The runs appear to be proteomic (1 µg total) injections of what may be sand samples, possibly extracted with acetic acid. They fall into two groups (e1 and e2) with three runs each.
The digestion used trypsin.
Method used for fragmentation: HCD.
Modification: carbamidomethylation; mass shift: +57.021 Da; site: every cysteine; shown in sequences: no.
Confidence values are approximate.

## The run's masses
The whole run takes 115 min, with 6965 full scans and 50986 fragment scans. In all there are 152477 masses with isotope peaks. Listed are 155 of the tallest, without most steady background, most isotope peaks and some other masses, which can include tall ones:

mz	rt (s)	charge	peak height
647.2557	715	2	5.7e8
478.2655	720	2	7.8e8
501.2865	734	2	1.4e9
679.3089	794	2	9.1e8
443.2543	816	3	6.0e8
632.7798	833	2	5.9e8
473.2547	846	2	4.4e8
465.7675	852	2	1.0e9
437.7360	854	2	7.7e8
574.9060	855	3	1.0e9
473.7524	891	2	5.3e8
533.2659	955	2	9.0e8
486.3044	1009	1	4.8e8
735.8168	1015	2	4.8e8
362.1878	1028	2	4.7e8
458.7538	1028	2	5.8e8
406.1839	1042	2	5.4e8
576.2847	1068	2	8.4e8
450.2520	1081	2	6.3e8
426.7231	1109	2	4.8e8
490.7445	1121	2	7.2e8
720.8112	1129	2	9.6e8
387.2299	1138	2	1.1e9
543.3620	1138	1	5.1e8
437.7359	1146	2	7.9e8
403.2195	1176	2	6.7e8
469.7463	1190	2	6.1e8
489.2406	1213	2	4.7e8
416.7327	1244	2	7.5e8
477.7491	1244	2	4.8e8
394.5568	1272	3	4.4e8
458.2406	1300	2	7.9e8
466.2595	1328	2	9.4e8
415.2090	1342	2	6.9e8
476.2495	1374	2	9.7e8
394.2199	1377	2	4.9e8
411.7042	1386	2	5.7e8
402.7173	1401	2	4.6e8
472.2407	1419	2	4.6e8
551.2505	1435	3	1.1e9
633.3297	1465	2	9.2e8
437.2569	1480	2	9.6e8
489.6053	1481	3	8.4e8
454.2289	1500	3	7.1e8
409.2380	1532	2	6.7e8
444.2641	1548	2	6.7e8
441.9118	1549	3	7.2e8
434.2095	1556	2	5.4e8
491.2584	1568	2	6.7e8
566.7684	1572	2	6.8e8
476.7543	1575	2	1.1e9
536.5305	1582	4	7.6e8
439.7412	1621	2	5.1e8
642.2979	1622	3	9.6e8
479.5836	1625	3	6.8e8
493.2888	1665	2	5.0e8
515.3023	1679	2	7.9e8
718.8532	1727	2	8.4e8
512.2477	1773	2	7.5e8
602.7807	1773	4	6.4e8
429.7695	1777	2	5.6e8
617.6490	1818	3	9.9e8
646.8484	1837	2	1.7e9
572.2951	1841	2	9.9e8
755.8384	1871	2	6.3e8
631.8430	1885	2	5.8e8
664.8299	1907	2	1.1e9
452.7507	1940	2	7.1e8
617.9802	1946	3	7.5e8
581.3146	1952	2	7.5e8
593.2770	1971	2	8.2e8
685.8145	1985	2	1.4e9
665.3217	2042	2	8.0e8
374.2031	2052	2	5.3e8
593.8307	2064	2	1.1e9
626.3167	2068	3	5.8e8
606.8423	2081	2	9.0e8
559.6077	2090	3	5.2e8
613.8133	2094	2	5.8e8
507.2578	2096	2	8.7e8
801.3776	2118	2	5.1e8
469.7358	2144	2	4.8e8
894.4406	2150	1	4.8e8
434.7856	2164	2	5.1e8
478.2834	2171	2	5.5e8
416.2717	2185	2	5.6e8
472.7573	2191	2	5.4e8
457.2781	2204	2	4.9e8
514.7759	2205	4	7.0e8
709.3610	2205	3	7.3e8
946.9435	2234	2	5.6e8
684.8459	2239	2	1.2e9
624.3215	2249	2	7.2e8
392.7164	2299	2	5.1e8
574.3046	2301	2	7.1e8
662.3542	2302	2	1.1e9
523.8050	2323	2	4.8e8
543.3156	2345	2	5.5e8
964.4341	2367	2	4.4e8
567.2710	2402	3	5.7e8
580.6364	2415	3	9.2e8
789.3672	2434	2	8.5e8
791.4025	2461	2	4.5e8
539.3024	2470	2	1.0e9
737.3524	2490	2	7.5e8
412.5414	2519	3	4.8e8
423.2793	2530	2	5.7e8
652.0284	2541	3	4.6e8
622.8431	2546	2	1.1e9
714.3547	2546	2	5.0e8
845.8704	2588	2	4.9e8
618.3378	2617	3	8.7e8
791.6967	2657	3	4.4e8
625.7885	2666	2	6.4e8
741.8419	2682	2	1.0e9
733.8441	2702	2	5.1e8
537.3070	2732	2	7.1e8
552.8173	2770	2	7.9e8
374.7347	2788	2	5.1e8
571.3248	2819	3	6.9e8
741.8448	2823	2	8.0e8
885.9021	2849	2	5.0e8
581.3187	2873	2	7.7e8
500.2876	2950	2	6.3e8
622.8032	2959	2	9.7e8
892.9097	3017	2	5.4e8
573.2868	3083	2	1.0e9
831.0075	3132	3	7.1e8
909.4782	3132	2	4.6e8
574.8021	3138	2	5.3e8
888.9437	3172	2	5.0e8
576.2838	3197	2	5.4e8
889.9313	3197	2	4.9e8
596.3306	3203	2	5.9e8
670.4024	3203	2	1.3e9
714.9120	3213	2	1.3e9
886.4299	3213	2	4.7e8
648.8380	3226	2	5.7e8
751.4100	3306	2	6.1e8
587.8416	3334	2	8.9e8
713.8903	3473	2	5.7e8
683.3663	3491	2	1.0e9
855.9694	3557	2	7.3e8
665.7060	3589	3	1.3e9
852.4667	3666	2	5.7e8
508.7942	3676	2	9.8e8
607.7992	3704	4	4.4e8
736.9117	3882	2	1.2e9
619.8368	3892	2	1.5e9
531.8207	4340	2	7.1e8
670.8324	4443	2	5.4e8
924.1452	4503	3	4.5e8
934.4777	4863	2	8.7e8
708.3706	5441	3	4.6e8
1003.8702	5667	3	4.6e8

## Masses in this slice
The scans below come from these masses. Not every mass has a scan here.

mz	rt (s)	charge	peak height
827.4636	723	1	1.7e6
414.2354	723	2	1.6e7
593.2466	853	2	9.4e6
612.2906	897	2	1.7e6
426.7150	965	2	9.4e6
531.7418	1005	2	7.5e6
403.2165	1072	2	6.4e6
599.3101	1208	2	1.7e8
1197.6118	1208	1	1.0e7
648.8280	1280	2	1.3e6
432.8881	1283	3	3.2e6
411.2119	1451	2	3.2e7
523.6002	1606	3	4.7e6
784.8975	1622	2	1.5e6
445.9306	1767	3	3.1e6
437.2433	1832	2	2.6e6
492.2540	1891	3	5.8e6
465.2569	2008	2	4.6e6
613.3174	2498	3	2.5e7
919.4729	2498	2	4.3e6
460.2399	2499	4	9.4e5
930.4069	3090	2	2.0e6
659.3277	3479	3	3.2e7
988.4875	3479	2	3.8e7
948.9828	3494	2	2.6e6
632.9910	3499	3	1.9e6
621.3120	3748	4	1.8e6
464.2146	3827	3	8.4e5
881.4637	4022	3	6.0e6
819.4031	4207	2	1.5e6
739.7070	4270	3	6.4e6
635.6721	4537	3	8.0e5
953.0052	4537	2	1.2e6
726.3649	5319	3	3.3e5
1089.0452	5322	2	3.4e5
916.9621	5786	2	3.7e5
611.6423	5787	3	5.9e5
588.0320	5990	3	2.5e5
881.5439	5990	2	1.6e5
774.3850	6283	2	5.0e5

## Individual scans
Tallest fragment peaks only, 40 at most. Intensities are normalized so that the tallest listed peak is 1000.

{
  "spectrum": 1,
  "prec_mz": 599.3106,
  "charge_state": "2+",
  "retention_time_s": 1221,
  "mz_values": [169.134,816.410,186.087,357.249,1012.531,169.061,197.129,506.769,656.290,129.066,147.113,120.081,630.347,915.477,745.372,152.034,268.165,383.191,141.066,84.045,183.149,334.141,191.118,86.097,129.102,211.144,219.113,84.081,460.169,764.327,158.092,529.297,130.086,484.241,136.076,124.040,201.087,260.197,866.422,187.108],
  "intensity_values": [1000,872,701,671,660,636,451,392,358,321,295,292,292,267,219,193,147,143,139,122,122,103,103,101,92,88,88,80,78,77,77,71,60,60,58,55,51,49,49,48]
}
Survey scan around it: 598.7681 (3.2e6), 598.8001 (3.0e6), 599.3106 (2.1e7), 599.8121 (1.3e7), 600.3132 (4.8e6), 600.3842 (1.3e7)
Plausible peptides:
  GQPVADTGDPIK (0.99)
Ion assignments:
* 147.113 = y1
* 260.197 = y2
* 357.249 = y3
* 529.297 = y5
* 630.347 = y6
* 745.372 = y7
* 816.410 = y8
* 915.477 = y9
* 1012.531 = y10
* 506.769 = y10++
* 186.087 = b2
* 129.102 = y1-H2O
* 130.086 = y1-NH3
* 169.061 = b2-NH3
* 158.092 = a2
* 169.134 = PV-CO internal
* 183.149 = PI-CO internal
* 197.129 = PV internal
* 211.144 = PI internal
* 268.165 = PVA internal
* 383.191 = PVAD internal
* 484.241 = PVADT internal
* 84.045 = immonium Q-NH3
* 84.081 = immonium K-NH3
* 86.097 = immonium L/I

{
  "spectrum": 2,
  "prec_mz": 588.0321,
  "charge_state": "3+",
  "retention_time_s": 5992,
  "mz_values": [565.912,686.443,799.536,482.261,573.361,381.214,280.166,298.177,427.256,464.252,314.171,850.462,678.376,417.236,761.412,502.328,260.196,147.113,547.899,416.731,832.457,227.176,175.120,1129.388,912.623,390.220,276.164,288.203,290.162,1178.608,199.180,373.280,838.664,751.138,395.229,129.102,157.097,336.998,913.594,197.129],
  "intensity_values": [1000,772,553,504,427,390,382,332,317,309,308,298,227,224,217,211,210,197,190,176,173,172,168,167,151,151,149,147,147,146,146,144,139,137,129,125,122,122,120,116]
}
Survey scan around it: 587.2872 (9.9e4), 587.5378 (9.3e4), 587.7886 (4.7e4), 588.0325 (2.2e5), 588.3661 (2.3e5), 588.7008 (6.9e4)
Plausible peptides:
  PSPLSPVTALILAEILK (0.98)
Ion assignments:
* 147.113 = y1
* 260.196 = y2
* 373.280 = y3
* 502.328 = y4
* 573.361 = y5
* 686.443 = y6
* 799.536 = y7
* 912.623 = y8
* 395.229 = b4
* 482.261 = b5
* 678.376 = b7
* 850.462 = b9
* 129.102 = y1-H2O
* 464.252 = b5-H2O
* 761.412 = b8-H2O
* 832.457 = b9-H2O
* 157.097 = a2
* 197.129 = PV internal
* 199.180 = LI-CO internal
* 227.176 = LI internal
* 280.166 = SPL-H2O internal
* 298.177 = SPL internal
* 314.171 = LAE internal
* 427.256 = ILAE internal

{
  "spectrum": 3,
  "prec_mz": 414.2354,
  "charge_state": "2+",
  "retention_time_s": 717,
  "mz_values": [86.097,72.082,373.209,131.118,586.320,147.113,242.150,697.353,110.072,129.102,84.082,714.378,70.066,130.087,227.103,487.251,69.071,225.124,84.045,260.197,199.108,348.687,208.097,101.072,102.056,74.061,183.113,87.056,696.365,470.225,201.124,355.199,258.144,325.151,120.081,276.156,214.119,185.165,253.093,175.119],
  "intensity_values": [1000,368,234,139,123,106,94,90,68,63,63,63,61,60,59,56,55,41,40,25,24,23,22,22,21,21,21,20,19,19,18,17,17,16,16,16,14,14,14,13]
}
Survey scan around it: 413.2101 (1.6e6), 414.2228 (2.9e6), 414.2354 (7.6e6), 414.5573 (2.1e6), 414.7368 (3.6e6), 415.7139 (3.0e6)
Plausible peptides:
  IQVNPEK (0.99)
Ion assignments:
* 147.113 = y1
* 276.156 = y2
* 373.209 = y3
* 487.251 = y4
* 586.320 = y5
* 714.378 = y6
* 242.150 = b2
* 129.102 = y1-H2O
* 130.087 = y1-NH3
* 258.144 = y2-H2O
* 355.199 = y3-H2O
* 470.225 = y4-NH3
* 696.365 = y6-H2O
* 697.353 = y6-NH3
* 348.687 = y6-H2O++
* 225.124 = b2-NH3
* 199.108 = PE-CO internal
* 214.119 = VN internal
* 227.103 = PE internal
* 70.066 = immonium P
* 72.082 = immonium V
* 84.045 = immonium E-H2O
* 84.082 = immonium K-NH3
* 86.097 = immonium L/I
* 87.056 = immonium N
* 101.072 = immonium Q
* 102.056 = immonium E

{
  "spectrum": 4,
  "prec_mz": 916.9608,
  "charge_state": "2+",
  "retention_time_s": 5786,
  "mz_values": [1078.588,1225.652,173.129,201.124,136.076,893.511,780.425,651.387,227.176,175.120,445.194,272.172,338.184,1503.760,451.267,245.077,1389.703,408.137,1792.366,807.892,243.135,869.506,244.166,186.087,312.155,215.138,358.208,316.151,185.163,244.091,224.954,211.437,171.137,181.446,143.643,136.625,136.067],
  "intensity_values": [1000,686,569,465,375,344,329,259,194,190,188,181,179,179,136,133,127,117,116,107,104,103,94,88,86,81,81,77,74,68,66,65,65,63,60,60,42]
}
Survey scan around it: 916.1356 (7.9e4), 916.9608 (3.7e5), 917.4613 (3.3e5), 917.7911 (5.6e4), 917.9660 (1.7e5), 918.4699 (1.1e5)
Plausible peptides:
  SIEDYFGQIESLLYR (0.99)
Ion assignments:
* 175.120 = y1
* 338.184 = y2
* 451.267 = y3
* 651.387 = y5
* 780.425 = y6
* 893.511 = y7
* 1078.588 = y9
* 1225.652 = y10
* 1503.760 = y12
* 201.124 = b2
* 445.194 = b4
* 807.892 = y13-H2O++
* 312.155 = b3-H2O
* 173.129 = a2
* 186.087 = GQ internal
* 215.138 = IE-CO internal
* 227.176 = LL internal
* 243.135 = IE internal
* 245.077 = ED internal
* 136.076 = immonium Y

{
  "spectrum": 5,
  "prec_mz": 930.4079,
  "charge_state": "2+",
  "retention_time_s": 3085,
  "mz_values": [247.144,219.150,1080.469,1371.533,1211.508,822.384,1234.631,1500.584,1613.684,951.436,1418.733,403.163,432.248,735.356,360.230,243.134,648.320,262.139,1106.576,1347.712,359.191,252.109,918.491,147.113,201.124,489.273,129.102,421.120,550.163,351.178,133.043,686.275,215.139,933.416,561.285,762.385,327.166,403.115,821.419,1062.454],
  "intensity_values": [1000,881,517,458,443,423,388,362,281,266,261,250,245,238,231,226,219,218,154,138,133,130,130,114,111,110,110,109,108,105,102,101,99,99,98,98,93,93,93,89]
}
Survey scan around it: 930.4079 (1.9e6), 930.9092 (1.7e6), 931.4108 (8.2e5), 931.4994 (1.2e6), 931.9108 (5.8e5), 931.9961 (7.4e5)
Plausible peptides:
  FVLECMEESSSEGLDK (0.99)
Ion assignments:
* 147.113 = y1
* 262.139 = y2
* 432.248 = y4
* 561.285 = y5
* 648.320 = y6
* 735.356 = y7
* 822.384 = y8
* 951.436 = y9
* 1080.469 = y10
* 1211.508 = y11
* 1371.533 = y12
* 686.275 = y12++
* 1500.584 = y13
* 1613.684 = y14
* 247.144 = b2
* 360.230 = b3
* 489.273 = b4
* 129.102 = y1-H2O
* 933.416 = y9-H2O
* 1062.454 = y10-H2O
* 219.150 = a2
* 215.139 = LE-CO internal
* 243.134 = LE internal
* 403.163 = LEC internal
* 421.120 = ECM internal
* 550.163 = ECME internal
* 133.043 = immonium C(cam)

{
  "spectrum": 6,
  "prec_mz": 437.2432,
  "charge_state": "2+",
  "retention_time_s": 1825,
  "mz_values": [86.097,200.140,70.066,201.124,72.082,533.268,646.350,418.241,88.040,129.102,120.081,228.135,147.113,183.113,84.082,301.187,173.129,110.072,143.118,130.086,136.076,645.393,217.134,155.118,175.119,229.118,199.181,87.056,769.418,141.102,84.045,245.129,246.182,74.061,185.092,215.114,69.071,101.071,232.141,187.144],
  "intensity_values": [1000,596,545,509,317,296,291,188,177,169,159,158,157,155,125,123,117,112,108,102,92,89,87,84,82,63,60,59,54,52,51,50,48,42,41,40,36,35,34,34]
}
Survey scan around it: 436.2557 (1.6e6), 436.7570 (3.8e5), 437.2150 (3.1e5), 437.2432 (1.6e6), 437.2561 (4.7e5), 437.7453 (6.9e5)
Plausible peptides:
  NLIDSVGR (0.85)
Ion assignments:
* 175.119 = y1
* 232.141 = y2
* 418.241 = y4
* 533.268 = y5
* 646.350 = y6
* 228.135 = b2
* 215.114 = y2-NH3
* 87.056 = a1
* 200.140 = a2
* 201.124 = ID-CO internal
* 229.118 = ID internal
* 72.082 = immonium V
* 86.097 = immonium L/I
* 88.040 = immonium D

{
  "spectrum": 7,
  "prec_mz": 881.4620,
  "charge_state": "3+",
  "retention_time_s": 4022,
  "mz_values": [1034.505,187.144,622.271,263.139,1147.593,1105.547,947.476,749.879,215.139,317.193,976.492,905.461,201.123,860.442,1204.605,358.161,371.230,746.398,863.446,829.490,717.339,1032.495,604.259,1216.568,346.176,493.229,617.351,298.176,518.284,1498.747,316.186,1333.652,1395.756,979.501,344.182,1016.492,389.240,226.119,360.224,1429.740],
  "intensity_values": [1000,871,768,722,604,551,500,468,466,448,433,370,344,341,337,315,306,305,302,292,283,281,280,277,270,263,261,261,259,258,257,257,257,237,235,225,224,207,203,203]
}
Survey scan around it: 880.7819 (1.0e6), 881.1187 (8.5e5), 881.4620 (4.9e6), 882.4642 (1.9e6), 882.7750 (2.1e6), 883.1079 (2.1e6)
Plausible peptides:
  VSLAQNSLVGSYCILSSNGCLVAAR with an M+3 precursor (0.80)
  VSLAQN[Deamidated]SLVGSYCILSSNGCLVAAR with an M+2 precursor (0.05)
The extra dalton could be deamidation or an isotope peak.
Ion assignments, assuming the first:
* 317.193 = y3
* 746.398 = y7
* 860.442 = y8
* 947.476 = y9
* 1034.505 = y10
* 1147.593 = y11
* 371.230 = b4
* 1016.492 = y10-H2O

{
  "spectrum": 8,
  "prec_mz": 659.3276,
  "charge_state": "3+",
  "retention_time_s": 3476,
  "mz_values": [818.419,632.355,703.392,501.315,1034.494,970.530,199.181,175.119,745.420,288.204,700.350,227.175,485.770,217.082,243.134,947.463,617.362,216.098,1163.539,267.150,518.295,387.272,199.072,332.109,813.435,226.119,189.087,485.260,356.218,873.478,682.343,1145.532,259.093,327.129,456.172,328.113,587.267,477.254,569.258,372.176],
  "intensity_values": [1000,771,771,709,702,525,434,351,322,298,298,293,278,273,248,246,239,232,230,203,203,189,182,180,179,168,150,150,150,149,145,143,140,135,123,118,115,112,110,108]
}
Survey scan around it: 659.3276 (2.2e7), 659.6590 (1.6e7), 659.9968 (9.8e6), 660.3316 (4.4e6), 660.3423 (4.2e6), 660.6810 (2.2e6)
Plausible peptides:
  LLEESQLESEDAMNVLR (0.99)
Ion assignments:
* 175.119 = y1
* 288.204 = y2
* 387.272 = y3
* 501.315 = y4
* 632.355 = y5
* 703.392 = y6
* 818.419 = y7
* 947.463 = y8
* 1034.494 = y9
* 1163.539 = y10
* 227.175 = b2
* 356.218 = b3
* 485.260 = b4
* 700.350 = b6
* 813.435 = b7
* 1145.532 = y10-H2O
* 682.343 = b6-H2O
* 199.181 = a2
* 189.087 = ES-CO internal
* 199.072 = ES-H2O internal
* 216.098 = SQ internal
* 217.082 = ES internal
* 243.134 = LE internal
* 259.093 = EE internal
* 332.109 = SED internal
* 372.176 = LEE internal

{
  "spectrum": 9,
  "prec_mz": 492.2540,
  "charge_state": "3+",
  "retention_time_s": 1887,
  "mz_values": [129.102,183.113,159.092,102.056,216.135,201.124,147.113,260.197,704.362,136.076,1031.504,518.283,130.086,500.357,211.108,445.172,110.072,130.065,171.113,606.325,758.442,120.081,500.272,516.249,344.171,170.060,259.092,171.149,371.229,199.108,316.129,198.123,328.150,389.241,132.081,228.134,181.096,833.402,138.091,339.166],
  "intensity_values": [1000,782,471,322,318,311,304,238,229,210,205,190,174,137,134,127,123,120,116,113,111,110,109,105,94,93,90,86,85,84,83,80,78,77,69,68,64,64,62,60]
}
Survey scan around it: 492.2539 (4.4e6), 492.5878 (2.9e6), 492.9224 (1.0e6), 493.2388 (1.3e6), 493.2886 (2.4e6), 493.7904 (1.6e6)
Plausible peptides:
  EVSKPTEWEEIK (0.99)
Ion assignments:
* 147.113 = y1
* 260.197 = y2
* 389.241 = y3
* 518.283 = y4
* 704.362 = y5
* 833.402 = y6
* 1031.504 = y8
* 129.102 = y1-H2O
* 130.086 = y1-NH3
* 371.229 = y3-H2O
* 500.272 = y4-H2O
* 344.171 = y5-NH3++
* 211.108 = b2-H2O
* 102.056 = a1
* 201.124 = a2
* 171.113 = PT-CO internal
* 181.096 = PT-H2O internal
* 198.123 = SK-H2O internal
* 199.108 = PT internal
* 216.135 = SK internal
* 259.092 = EE internal
* 316.129 = EW internal
* 328.150 = PTE internal
* 445.172 = EWE internal
* 159.092 = immonium W

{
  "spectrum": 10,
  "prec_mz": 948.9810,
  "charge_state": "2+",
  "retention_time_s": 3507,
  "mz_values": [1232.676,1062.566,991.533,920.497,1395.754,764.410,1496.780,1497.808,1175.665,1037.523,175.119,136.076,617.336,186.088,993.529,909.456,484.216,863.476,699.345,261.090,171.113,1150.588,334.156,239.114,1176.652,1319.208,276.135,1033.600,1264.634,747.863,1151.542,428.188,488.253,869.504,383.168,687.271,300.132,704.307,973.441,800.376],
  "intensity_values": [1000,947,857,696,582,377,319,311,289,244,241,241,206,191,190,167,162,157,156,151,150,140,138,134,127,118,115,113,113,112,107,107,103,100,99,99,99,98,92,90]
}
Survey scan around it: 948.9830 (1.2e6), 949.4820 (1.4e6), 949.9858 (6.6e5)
Plausible peptides:
  ANNTTYGLAAGVFSGNLAR (0.99)
Ion assignments:
* 175.119 = y1
* 617.336 = y6
* 764.410 = y7
* 863.476 = y8
* 920.497 = y9
* 991.533 = y10
* 1062.566 = y11
* 1175.665 = y12
* 1232.676 = y13
* 1395.754 = y14
* 1496.780 = y15
* 186.088 = b2
* 300.132 = b3
* 383.168 = b4-H2O
* 484.216 = b5-H2O
* 704.307 = b7-H2O
* 171.113 = GL internal
* 136.076 = immonium Y

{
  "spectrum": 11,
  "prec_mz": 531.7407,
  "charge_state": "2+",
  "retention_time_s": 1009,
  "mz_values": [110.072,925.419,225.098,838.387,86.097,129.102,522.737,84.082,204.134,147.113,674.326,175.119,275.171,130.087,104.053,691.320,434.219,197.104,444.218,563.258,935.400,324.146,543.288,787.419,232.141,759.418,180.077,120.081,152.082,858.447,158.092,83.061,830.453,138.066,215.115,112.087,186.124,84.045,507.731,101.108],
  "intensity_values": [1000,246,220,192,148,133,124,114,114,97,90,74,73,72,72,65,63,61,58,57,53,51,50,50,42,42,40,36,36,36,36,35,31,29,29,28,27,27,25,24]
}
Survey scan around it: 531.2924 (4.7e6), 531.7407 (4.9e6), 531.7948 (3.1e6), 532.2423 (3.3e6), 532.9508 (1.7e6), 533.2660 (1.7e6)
Plausible peptides:
  HSFQEAMGR (0.90)
Ion assignments:
* 175.119 = y1
* 232.141 = y2
* 434.219 = y4
* 563.258 = y5
* 691.320 = y6
* 838.387 = y7
* 925.419 = y8
* 225.098 = b2
* 158.092 = y1-NH3
* 215.115 = y2-NH3
* 197.104 = a2
* 522.737 = parent-H2O++
* 84.045 = immonium E-H2O
* 104.053 = immonium M
* 110.072 = immonium H
* 112.087 = immonium R-NH3
* 120.081 = immonium F
Looks chimeric with: RATDVMLAGK, charge 2, m/z 531.29; its peaks: y1 147.113, y2 204.134, y3 275.171, b4 444.218, b5 543.288, b6 674.326, b8 858.447

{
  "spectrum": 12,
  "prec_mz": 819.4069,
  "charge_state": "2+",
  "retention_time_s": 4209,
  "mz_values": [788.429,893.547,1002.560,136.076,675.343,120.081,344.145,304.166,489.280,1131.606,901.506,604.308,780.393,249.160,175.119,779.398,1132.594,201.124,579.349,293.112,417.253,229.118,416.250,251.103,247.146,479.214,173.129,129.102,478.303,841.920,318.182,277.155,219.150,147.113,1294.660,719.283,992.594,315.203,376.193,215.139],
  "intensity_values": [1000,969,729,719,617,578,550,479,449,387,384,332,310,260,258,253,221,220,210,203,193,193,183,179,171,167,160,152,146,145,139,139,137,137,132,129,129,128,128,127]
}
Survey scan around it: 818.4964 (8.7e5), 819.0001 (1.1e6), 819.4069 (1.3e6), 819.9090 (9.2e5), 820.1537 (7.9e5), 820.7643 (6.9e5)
Plausible peptides:
  LDDYETILADLNSR (0.99)
Ion assignments:
* 175.119 = y1
* 376.193 = y3
* 489.280 = y4
* 604.308 = y5
* 675.343 = y6
* 788.429 = y7
* 901.506 = y8
* 1002.560 = y9
* 1131.606 = y10
* 1294.660 = y11
* 229.118 = b2
* 344.145 = b3
* 719.283 = b6-H2O
* 201.124 = a2
* 215.139 = TI internal
* 293.112 = YE internal
* 136.076 = immonium Y

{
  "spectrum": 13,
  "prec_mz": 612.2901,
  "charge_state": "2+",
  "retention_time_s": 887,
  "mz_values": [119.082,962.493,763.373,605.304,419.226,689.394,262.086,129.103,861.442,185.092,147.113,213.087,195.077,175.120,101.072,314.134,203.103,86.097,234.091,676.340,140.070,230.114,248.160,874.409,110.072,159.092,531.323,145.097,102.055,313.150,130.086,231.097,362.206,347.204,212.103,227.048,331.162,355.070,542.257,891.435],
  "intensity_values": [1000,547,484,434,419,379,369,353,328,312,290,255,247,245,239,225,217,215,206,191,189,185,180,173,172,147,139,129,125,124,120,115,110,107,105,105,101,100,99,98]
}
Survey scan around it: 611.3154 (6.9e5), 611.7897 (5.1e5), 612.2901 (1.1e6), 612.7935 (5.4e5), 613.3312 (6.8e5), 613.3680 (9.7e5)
Plausible peptides:
  TCTGDGTALTAR (0.95)
Ion assignments:
* 175.120 = y1
* 347.204 = y3
* 531.323 = y5
* 689.394 = y7
* 861.442 = y9
* 962.493 = y10
* 262.086 = b2
* 234.091 = a2
* 212.103 = GTA-H2O internal
* 230.114 = GTA internal
* 86.097 = immonium L/I
Looks chimeric with: ETTQSAWGNTK, charge 2, m/z 611.79; its peaks: y1 147.113, b2 231.097, y2 248.160, y3 362.206, y4 419.226, y5 605.304, y6 676.340, y7 763.373, y8 891.435

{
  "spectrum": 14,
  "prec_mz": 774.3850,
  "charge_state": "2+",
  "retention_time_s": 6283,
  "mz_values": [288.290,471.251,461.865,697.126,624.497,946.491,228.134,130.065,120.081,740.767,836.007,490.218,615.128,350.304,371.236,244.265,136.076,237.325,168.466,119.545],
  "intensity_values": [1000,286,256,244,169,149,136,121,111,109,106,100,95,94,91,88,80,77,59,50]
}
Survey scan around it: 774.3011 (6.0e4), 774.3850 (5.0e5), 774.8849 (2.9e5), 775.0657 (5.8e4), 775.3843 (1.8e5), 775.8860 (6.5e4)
Plausible peptides:
  EEIVMSVGLCPTGR (0.55)
Ion assignments:
* 946.491 = y9
* 471.251 = b4

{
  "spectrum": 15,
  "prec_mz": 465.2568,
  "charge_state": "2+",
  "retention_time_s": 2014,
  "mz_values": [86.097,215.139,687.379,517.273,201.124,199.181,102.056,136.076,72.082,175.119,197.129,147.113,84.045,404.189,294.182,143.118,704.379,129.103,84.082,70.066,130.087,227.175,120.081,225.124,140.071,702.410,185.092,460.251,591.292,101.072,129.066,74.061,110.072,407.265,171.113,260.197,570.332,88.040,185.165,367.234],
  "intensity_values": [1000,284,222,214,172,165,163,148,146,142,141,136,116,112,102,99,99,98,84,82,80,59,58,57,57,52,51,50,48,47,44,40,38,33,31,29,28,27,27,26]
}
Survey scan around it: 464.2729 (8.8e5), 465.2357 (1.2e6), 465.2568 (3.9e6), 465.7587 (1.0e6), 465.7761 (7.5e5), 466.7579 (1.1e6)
Plausible peptides:
  EIGLLNDR (0.98)
Ion assignments:
* 175.119 = y1
* 404.189 = y3
* 517.273 = y4
* 687.379 = y6
* 225.124 = b2-H2O
* 102.056 = a1
* 215.139 = a2
* 143.118 = IG-CO internal
* 171.113 = IG internal
* 199.181 = LL-CO internal
* 227.175 = LL internal
* 84.045 = immonium E-H2O
* 86.097 = immonium L/I
* 88.040 = immonium D

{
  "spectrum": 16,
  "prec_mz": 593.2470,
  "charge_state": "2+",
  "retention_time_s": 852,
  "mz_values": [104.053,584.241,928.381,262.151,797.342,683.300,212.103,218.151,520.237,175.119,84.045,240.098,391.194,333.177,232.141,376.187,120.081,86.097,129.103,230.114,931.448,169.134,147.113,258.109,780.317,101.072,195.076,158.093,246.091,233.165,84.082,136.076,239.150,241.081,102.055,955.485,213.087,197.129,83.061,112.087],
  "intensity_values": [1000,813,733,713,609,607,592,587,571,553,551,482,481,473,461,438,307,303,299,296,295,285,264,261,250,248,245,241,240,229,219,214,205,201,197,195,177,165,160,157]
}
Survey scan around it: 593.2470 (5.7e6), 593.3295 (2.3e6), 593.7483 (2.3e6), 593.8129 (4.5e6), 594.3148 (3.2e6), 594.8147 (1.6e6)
Plausible peptides:
  QEMNYEESR (0.99)
Ion assignments:
* 175.119 = y1
* 262.151 = y2
* 391.194 = y3
* 520.237 = y4
* 683.300 = y5
* 797.342 = y6
* 928.381 = y7
* 258.109 = b2
* 158.093 = y1-NH3
* 780.317 = y6-NH3
* 240.098 = b2-H2O
* 241.081 = b2-NH3
* 101.072 = a1
* 230.114 = a2
* 584.241 = parent-H2O++
* 246.091 = MN internal
* 84.045 = immonium E-H2O
* 102.055 = immonium E
* 104.053 = immonium M
* 112.087 = immonium R-NH3
* 136.076 = immonium Y

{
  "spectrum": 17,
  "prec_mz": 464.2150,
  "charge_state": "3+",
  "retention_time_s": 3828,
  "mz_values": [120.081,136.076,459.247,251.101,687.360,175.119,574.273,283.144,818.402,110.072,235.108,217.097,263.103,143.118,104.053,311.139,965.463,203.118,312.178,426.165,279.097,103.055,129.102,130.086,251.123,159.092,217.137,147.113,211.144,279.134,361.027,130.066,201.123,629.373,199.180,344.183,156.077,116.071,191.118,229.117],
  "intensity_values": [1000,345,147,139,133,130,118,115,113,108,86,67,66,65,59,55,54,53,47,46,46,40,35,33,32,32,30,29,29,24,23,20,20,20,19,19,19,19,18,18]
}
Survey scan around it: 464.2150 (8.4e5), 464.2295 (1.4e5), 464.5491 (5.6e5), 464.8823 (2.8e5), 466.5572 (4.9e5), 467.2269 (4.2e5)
Plausible peptides:
  FDYFMIDFHR (0.99)
Ion assignments:
* 175.119 = y1
* 312.178 = y2
* 459.247 = y3
* 574.273 = y4
* 687.360 = y5
* 344.183 = y5++
* 818.402 = y6
* 965.463 = y7
* 263.103 = b2
* 426.165 = b3
* 235.108 = a2
* 201.123 = ID-CO internal
* 229.117 = ID internal
* 251.101 = DY-CO internal
* 279.097 = DY internal
* 283.144 = YF-CO internal
* 311.139 = YF internal
* 104.053 = immonium M
* 110.072 = immonium H
* 120.081 = immonium F
* 136.076 = immonium Y

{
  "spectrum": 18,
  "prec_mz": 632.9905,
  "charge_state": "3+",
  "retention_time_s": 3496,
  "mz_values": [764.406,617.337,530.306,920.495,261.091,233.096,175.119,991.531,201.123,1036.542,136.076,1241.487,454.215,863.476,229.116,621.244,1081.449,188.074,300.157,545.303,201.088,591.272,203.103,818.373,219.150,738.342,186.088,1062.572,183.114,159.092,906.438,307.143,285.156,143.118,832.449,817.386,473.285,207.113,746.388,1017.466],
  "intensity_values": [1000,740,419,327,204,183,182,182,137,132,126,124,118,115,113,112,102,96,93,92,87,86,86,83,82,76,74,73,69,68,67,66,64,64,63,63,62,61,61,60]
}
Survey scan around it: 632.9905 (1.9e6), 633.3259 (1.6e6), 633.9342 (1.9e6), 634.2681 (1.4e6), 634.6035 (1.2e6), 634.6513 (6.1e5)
Same neutral mass as scan 10, in a different charge state and at about the same time. Recurring here: scan 10's b2, y1, y6, y7, y8, y9, y10 and y11.
Plausible peptides:
  ANNTTYGLAAGVFSGNLAR (0.99)
Ion assignments:
* 175.119 = y1
* 473.285 = y4
* 530.306 = y5
* 617.337 = y6
* 764.406 = y7
* 863.476 = y8
* 920.495 = y9
* 991.531 = y10
* 1062.572 = y11
* 186.088 = b2
* 906.438 = b9
* 817.386 = b8-H2O
* 818.373 = b8-NH3
* 1017.466 = b11-NH3
* 203.103 = TT internal
* 285.156 = GNL internal
* 136.076 = immonium Y
Looks chimeric with: MEVEAVCNNDFHFCK, charge 3, m/z 633.94; its peaks: b2 261.091, y2 307.143, y3 454.215, y4 591.272, y5 738.342, y8 1081.449, y9 1241.487

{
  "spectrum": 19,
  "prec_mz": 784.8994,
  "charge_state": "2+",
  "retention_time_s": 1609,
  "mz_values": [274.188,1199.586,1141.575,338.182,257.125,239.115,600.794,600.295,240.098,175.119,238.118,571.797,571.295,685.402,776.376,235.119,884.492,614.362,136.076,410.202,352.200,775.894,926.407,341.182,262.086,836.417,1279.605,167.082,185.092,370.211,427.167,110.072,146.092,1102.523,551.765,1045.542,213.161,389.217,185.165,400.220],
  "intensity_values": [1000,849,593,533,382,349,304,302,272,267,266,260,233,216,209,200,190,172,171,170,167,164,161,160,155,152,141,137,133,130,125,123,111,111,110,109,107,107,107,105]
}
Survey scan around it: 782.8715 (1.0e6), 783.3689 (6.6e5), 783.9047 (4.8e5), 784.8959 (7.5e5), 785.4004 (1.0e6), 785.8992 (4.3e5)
Plausible peptides:
  QQIPHEYQGVDVR (0.99)
Ion assignments:
* 175.119 = y1
* 274.188 = y2
* 389.217 = y3
* 836.417 = y7
* 1102.523 = y9
* 551.765 = y9++
* 1199.586 = y10
* 600.295 = y10++
* 257.125 = b2
* 370.211 = b3
* 410.202 = y7-NH3++
* 239.115 = b2-H2O
* 240.098 = b2-NH3
* 352.200 = b3-H2O
* 775.894 = parent-H2O++
* 776.376 = parent-NH3++
* 235.119 = PH internal
* 110.072 = immonium H
* 136.076 = immonium Y
* 600.794 = y10++ iso1

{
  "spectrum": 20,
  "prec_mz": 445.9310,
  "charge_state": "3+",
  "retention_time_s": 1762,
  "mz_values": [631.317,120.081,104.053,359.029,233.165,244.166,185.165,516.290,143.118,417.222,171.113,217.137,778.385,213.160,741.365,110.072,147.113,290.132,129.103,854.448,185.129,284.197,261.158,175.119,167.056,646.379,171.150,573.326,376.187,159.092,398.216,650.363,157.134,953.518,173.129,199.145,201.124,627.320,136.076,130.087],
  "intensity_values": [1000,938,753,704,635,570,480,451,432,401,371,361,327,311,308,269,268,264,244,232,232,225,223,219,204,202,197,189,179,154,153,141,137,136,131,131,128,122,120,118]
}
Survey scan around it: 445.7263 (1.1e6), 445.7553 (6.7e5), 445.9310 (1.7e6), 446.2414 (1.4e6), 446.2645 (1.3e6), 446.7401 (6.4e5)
Plausible peptides:
  VALVVLNSAAHNK (0.99)
Ion assignments:
* 147.113 = y1
* 261.158 = y2
* 398.216 = y3
* 627.320 = y6
* 741.365 = y7
* 854.448 = y8
* 953.518 = y9
* 171.113 = b2
* 284.197 = b3
* 129.103 = y1-H2O
* 130.087 = y1-NH3
* 143.118 = a2
* 110.072 = immonium H

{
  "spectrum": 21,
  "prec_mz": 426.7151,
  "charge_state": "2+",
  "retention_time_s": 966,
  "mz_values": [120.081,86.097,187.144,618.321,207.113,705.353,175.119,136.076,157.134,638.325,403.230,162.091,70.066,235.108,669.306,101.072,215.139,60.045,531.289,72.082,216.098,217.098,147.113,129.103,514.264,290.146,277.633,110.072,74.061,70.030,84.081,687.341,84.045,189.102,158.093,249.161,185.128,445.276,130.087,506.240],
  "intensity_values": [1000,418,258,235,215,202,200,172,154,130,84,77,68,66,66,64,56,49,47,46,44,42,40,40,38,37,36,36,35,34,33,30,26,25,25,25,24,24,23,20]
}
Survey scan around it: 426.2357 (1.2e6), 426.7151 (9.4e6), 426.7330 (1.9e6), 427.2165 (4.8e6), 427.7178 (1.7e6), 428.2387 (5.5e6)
Plausible peptides:
  FSSQLDR (0.99)
Ion assignments:
* 175.119 = y1
* 290.146 = y2
* 403.230 = y3
* 531.289 = y4
* 618.321 = y5
* 705.353 = y6
* 235.108 = b2
* 158.093 = y1-NH3
* 514.264 = y4-NH3
* 687.341 = y6-H2O
* 217.098 = b2-H2O
* 207.113 = a2
* 216.098 = SQ internal
* 60.045 = immonium S
* 84.045 = immonium Q-NH3
* 86.097 = immonium L/I
* 101.072 = immonium Q
* 120.081 = immonium F

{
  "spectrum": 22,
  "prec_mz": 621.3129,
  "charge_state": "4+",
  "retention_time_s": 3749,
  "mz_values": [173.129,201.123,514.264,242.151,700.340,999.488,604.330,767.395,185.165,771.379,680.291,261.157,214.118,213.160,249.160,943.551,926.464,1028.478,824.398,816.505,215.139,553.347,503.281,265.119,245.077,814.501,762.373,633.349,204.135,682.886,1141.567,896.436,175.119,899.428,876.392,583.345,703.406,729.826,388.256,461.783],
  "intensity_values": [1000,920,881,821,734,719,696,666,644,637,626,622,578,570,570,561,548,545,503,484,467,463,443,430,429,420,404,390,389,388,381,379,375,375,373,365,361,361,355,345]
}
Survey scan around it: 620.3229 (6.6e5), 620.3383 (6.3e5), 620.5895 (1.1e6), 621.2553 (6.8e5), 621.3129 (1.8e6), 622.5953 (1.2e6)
Plausible peptides:
  DRIEWAQELVHAYSEHEALGK with an M+1 precursor (0.90)
Ion assignments:
* 204.135 = y2
* 388.256 = y4
* 514.264 = b4
* 700.340 = b5
* 771.379 = b6
* 899.428 = b7
* 1028.478 = b8
* 1141.567 = b9
* 242.151 = ALG internal

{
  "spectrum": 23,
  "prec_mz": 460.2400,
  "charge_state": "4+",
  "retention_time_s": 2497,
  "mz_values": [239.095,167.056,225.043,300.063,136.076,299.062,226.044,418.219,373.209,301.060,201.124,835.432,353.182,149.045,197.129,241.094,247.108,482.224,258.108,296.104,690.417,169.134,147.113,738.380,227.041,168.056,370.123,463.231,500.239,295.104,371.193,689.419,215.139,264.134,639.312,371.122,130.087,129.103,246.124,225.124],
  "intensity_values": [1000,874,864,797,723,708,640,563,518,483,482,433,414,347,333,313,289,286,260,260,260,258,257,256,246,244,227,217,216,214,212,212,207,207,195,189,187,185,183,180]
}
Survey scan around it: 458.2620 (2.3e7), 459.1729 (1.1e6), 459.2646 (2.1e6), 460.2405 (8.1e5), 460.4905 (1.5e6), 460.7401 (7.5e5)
Plausible peptides:
  ELQELVQYPVEHPEK (0.99)
Ion assignments:
* 147.113 = y1
* 373.209 = y3
* 639.312 = y5
* 738.380 = y6
* 835.432 = y7
* 418.219 = y7++
* 371.193 = b3
* 500.239 = b4
* 129.103 = y1-H2O
* 130.087 = y1-NH3
* 225.124 = b2-H2O
* 353.182 = b3-H2O
* 482.224 = b4-H2O
* 215.139 = a2
* 463.231 = PVEH internal
* 136.076 = immonium Y

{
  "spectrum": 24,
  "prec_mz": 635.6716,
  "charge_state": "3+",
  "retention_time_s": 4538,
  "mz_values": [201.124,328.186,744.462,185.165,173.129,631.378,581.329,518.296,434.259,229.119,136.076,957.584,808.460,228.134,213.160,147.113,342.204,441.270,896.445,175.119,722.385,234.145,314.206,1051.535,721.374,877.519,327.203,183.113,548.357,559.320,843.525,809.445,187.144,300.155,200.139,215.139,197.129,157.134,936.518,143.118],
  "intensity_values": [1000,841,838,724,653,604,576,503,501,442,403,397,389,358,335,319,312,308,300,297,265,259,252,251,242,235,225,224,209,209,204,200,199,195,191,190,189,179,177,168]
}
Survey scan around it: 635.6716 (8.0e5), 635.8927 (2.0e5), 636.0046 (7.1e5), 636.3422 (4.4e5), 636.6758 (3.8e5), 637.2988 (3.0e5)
Plausible peptides:
  VIDLLDGQDGANLFSLSK (0.99)
Ion assignments:
* 147.113 = y1
* 234.145 = y2
* 434.259 = y4
* 581.329 = y5
* 808.460 = y7
* 936.518 = y9
* 1051.535 = y10
* 213.160 = b2
* 328.186 = b3
* 441.270 = b4
* 185.165 = a2
* 342.204 = IDL internal

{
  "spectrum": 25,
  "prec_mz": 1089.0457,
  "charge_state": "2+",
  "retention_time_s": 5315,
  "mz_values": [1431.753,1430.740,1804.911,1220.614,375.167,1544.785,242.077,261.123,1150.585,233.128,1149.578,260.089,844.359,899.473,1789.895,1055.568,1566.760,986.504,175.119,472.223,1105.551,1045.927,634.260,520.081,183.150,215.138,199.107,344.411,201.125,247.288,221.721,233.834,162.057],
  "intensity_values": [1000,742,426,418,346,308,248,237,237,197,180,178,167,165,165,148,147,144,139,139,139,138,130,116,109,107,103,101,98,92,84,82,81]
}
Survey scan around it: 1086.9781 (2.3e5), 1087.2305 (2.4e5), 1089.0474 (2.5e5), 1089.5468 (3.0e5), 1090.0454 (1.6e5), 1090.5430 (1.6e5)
Plausible peptides:
  GSDIPYNPLAYSYLFVAMR (0.99)
Ion assignments:
* 175.119 = y1
* 899.473 = y7
* 986.504 = y8
* 1149.578 = y9
* 1220.614 = y10
* 1430.740 = y12
* 1544.785 = y13
* 1804.911 = y15
* 260.089 = b3
* 242.077 = b3-H2O
* 233.128 = PY-CO internal
* 261.123 = PY internal
* 375.167 = PYN internal
* 472.223 = PYNP internal
* 1150.585 = y9 iso1
* 1431.753 = y12 iso1

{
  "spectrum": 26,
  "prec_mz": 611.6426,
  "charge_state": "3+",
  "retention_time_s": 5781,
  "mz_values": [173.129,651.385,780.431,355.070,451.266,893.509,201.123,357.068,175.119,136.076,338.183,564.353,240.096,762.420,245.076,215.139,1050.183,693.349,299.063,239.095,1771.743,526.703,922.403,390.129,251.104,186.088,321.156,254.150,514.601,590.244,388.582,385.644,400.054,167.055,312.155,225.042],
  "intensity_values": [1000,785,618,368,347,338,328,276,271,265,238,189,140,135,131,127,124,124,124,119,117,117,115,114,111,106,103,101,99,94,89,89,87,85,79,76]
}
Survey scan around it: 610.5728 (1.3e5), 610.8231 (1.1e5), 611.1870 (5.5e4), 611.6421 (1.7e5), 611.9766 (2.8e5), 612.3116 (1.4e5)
The same neutral mass as scan 4, in a different charge state and at about the same time. The peaks in common include that scan's b2, y1, y2, y3, y5, y6 and y7.
Plausible peptides:
  SIEDYFGQIESLLYR (0.99)
Ion assignments:
* 175.119 = y1
* 338.183 = y2
* 451.266 = y3
* 564.353 = y4
* 651.385 = y5
* 780.431 = y6
* 893.509 = y7
* 201.123 = b2
* 321.156 = y2-NH3
* 762.420 = y6-H2O
* 312.155 = b3-H2O
* 590.244 = b5-H2O
* 922.403 = b8-H2O
* 173.129 = a2
* 186.088 = GQ internal
* 245.076 = ED internal
* 136.076 = immonium Y

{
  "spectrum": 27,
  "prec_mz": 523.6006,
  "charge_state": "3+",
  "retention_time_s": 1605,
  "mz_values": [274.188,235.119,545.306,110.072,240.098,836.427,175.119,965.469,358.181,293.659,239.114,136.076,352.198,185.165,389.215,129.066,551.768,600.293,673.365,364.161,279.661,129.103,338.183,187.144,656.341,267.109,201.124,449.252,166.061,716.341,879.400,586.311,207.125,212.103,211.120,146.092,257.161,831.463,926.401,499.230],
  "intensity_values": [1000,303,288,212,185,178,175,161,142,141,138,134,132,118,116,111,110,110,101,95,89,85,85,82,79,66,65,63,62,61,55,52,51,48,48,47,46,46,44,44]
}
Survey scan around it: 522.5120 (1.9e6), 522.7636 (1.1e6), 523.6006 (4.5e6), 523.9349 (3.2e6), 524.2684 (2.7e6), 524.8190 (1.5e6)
Same neutral mass as scan 19, in a different charge state and at about the same time. Recurring here: that scan's y1, y2, y3, y7, y9++ and y10++.
Plausible peptides:
  QQIPHEYQGVDVR (0.99)
Ion assignments:
* 175.119 = y1
* 274.188 = y2
* 389.215 = y3
* 545.306 = y5
* 673.365 = y6
* 836.427 = y7
* 965.469 = y8
* 551.768 = y9++
* 600.293 = y10++
* 257.161 = y2-NH3
* 656.341 = y6-NH3
* 239.114 = b2-H2O
* 240.098 = b2-NH3
* 352.198 = b3-H2O
* 449.252 = b4-H2O
* 586.311 = b5-H2O
* 293.659 = b5-H2O++
* 716.341 = b6-NH3
* 358.181 = b6-H2O++
* 879.400 = b7-NH3
* 207.125 = PH-CO internal
* 235.119 = PH internal
* 267.109 = HE internal
* 364.161 = PHE internal
* 110.072 = immonium H
* 136.076 = immonium Y

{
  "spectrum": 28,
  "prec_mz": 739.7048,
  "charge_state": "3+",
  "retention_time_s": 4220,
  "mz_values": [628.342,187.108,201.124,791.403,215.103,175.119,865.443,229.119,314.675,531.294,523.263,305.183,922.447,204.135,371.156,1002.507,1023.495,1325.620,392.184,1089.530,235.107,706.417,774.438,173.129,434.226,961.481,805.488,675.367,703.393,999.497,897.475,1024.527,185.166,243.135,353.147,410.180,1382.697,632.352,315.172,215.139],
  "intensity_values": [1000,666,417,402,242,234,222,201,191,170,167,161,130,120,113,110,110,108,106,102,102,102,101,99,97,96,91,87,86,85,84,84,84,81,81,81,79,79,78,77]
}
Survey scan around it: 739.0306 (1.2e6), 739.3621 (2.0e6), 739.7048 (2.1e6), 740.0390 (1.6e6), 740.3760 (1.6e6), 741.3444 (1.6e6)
Plausible peptides:
  DVSSVFSIENDHLVQIETGK (0.90)
Ion assignments:
* 204.135 = y2
* 305.183 = y3
* 434.226 = y4
* 675.367 = y6
* 774.438 = y7
* 1382.697 = y12
* 865.443 = y15++
* 215.103 = b2
* 371.156 = b4-H2O
* 187.108 = a2
Looks chimeric with: DLYANTVLSGGTTMYPGIADR, charge 3, m/z 739.03; its peaks: y1 175.119, b2 229.119, b3 392.184, y5 531.294, y6 628.342, y7 791.403, y8 922.447, y9 1023.495, y13 1325.620

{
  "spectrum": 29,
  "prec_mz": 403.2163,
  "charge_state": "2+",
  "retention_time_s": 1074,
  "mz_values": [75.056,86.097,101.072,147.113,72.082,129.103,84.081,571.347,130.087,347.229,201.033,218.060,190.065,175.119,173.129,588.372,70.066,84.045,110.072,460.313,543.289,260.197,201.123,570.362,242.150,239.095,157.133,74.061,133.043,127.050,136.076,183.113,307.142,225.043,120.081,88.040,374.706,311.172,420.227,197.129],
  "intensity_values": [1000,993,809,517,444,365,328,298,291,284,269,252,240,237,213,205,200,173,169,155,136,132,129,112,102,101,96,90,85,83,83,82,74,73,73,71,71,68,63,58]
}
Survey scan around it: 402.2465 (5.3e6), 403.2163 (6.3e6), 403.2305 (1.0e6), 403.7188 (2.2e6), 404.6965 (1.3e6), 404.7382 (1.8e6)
Plausible peptides:
  GCQLSLK (0.99)
Ion assignments:
* 147.113 = y1
* 260.197 = y2
* 347.229 = y3
* 460.313 = y4
* 588.372 = y5
* 374.706 = y6++
* 218.060 = b2
* 129.103 = y1-H2O
* 130.087 = y1-NH3
* 570.362 = y5-H2O
* 571.347 = y5-NH3
* 190.065 = a2
* 84.045 = immonium Q-NH3
* 84.081 = immonium K-NH3
* 86.097 = immonium L/I
* 101.072 = immonium Q
* 133.043 = immonium C(cam)

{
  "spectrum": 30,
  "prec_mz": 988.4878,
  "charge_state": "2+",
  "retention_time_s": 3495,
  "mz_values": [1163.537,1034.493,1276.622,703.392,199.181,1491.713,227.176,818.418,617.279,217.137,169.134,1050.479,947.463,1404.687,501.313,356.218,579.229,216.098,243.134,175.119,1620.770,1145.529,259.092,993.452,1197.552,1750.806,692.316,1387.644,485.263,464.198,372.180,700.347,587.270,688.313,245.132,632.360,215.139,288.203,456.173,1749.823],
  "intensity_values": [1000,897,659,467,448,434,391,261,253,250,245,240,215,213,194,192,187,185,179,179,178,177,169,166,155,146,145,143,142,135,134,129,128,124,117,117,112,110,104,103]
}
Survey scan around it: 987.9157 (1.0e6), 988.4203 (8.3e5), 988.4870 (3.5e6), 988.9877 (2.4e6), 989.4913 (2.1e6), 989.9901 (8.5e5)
The same neutral mass as scan 8, in a different charge state and at about the same time. The peaks in common include scan 8's y2, y4, y5, y6, y7, y8, y9 and y10.
Plausible peptides:
  LLEESQLESEDAMNVLR (0.99)
Ion assignments:
* 175.119 = y1
* 288.203 = y2
* 501.313 = y4
* 632.360 = y5
* 703.392 = y6
* 818.418 = y7
* 947.463 = y8
* 1034.493 = y9
* 1163.537 = y10
* 1276.622 = y11
* 1404.687 = y12
* 1491.713 = y13
* 1620.770 = y14
* 227.176 = b2
* 356.218 = b3
* 485.263 = b4
* 700.347 = b6
* 1145.529 = y10-H2O
* 1387.644 = y12-NH3
* 199.181 = a2
* 215.139 = LE-CO internal
* 216.098 = SQ internal
* 243.134 = LE internal
* 259.092 = EE internal
* 372.180 = LEE internal

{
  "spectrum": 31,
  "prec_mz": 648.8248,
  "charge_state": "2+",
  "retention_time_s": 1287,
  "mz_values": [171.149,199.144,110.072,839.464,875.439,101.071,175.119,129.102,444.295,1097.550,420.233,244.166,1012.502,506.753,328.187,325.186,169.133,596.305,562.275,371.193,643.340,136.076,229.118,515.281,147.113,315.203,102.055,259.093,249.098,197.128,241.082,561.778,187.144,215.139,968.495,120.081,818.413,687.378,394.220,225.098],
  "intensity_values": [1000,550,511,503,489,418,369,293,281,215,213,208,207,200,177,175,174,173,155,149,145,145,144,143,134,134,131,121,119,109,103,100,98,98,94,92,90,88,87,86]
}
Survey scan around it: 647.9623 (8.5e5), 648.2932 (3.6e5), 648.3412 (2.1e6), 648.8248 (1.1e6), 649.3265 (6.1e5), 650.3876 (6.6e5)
Plausible peptides:
  GVQHGMQDIGVR (0.90)
Ion assignments:
* 175.119 = y1
* 444.295 = y4
* 687.378 = y6
* 818.413 = y7
* 875.439 = y8
* 1012.502 = y9
* 506.753 = y9++
* 561.778 = b11++
* 562.275 = y10-NH3++
* 129.102 = a2
* 101.071 = immonium Q
* 110.072 = immonium H
Looks chimeric with: VVEEPVQAEAPK, charge 2, m/z 648.35; its peaks: y1 147.113, b2 199.144, y2 244.166, y3 315.203, b3 328.187, y5 515.281, y6 643.340, y8 839.464, y10 1097.550

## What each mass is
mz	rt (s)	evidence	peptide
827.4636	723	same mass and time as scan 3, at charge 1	IQVNPEK
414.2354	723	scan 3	IQVNPEK
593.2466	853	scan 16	QEMNYEESR
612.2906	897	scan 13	TCTGDGTALTAR
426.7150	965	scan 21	FSSQLDR
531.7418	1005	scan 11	HSFQEAMGR
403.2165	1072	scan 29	GCQLSLK
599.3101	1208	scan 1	GQPVADTGDPIK
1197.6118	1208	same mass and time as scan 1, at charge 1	GQPVADTGDPIK
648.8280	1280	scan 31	GVQHGMQDIGVR
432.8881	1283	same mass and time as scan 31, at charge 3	GVQHGMQDIGVR
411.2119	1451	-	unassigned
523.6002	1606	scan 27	QQIPHEYQGVDVR
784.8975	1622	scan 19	QQIPHEYQGVDVR
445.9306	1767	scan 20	VALVVLNSAAHNK
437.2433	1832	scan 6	NLIDSVGR
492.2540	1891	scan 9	EVSKPTEWEEIK
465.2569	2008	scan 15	EIGLLNDR
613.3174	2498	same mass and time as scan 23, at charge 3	ELQELVQYPVEHPEK
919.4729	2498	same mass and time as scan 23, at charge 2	ELQELVQYPVEHPEK
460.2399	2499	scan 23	ELQELVQYPVEHPEK
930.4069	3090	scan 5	FVLECMEESSSEGLDK
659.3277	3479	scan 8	LLEESQLESEDAMNVLR
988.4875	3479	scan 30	LLEESQLESEDAMNVLR
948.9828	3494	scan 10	ANNTTYGLAAGVFSGNLAR
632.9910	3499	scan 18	ANNTTYGLAAGVFSGNLAR
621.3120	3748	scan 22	DRIEWAQELVHAYSEHEALGK with an M+1 precursor
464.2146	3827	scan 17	FDYFMIDFHR
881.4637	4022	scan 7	VSLAQNSLVGSYCILSSNGCLVAAR with an M+3 precursor (uncertain)
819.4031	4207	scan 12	LDDYETILADLNSR
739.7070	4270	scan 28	DVSSVFSIENDHLVQIETGK
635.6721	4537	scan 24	VIDLLDGQDGANLFSLSK
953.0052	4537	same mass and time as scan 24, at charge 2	VIDLLDGQDGANLFSLSK
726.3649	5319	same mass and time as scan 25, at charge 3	GSDIPYNPLAYSYLFVAMR
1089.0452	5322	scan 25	GSDIPYNPLAYSYLFVAMR
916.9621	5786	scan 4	SIEDYFGQIESLLYR
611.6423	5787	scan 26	SIEDYFGQIESLLYR
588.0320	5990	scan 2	PSPLSPVTALILAEILK
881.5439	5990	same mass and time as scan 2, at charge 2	PSPLSPVTALILAEILK
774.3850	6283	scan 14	EEIVMSVGLCPTGR (uncertain)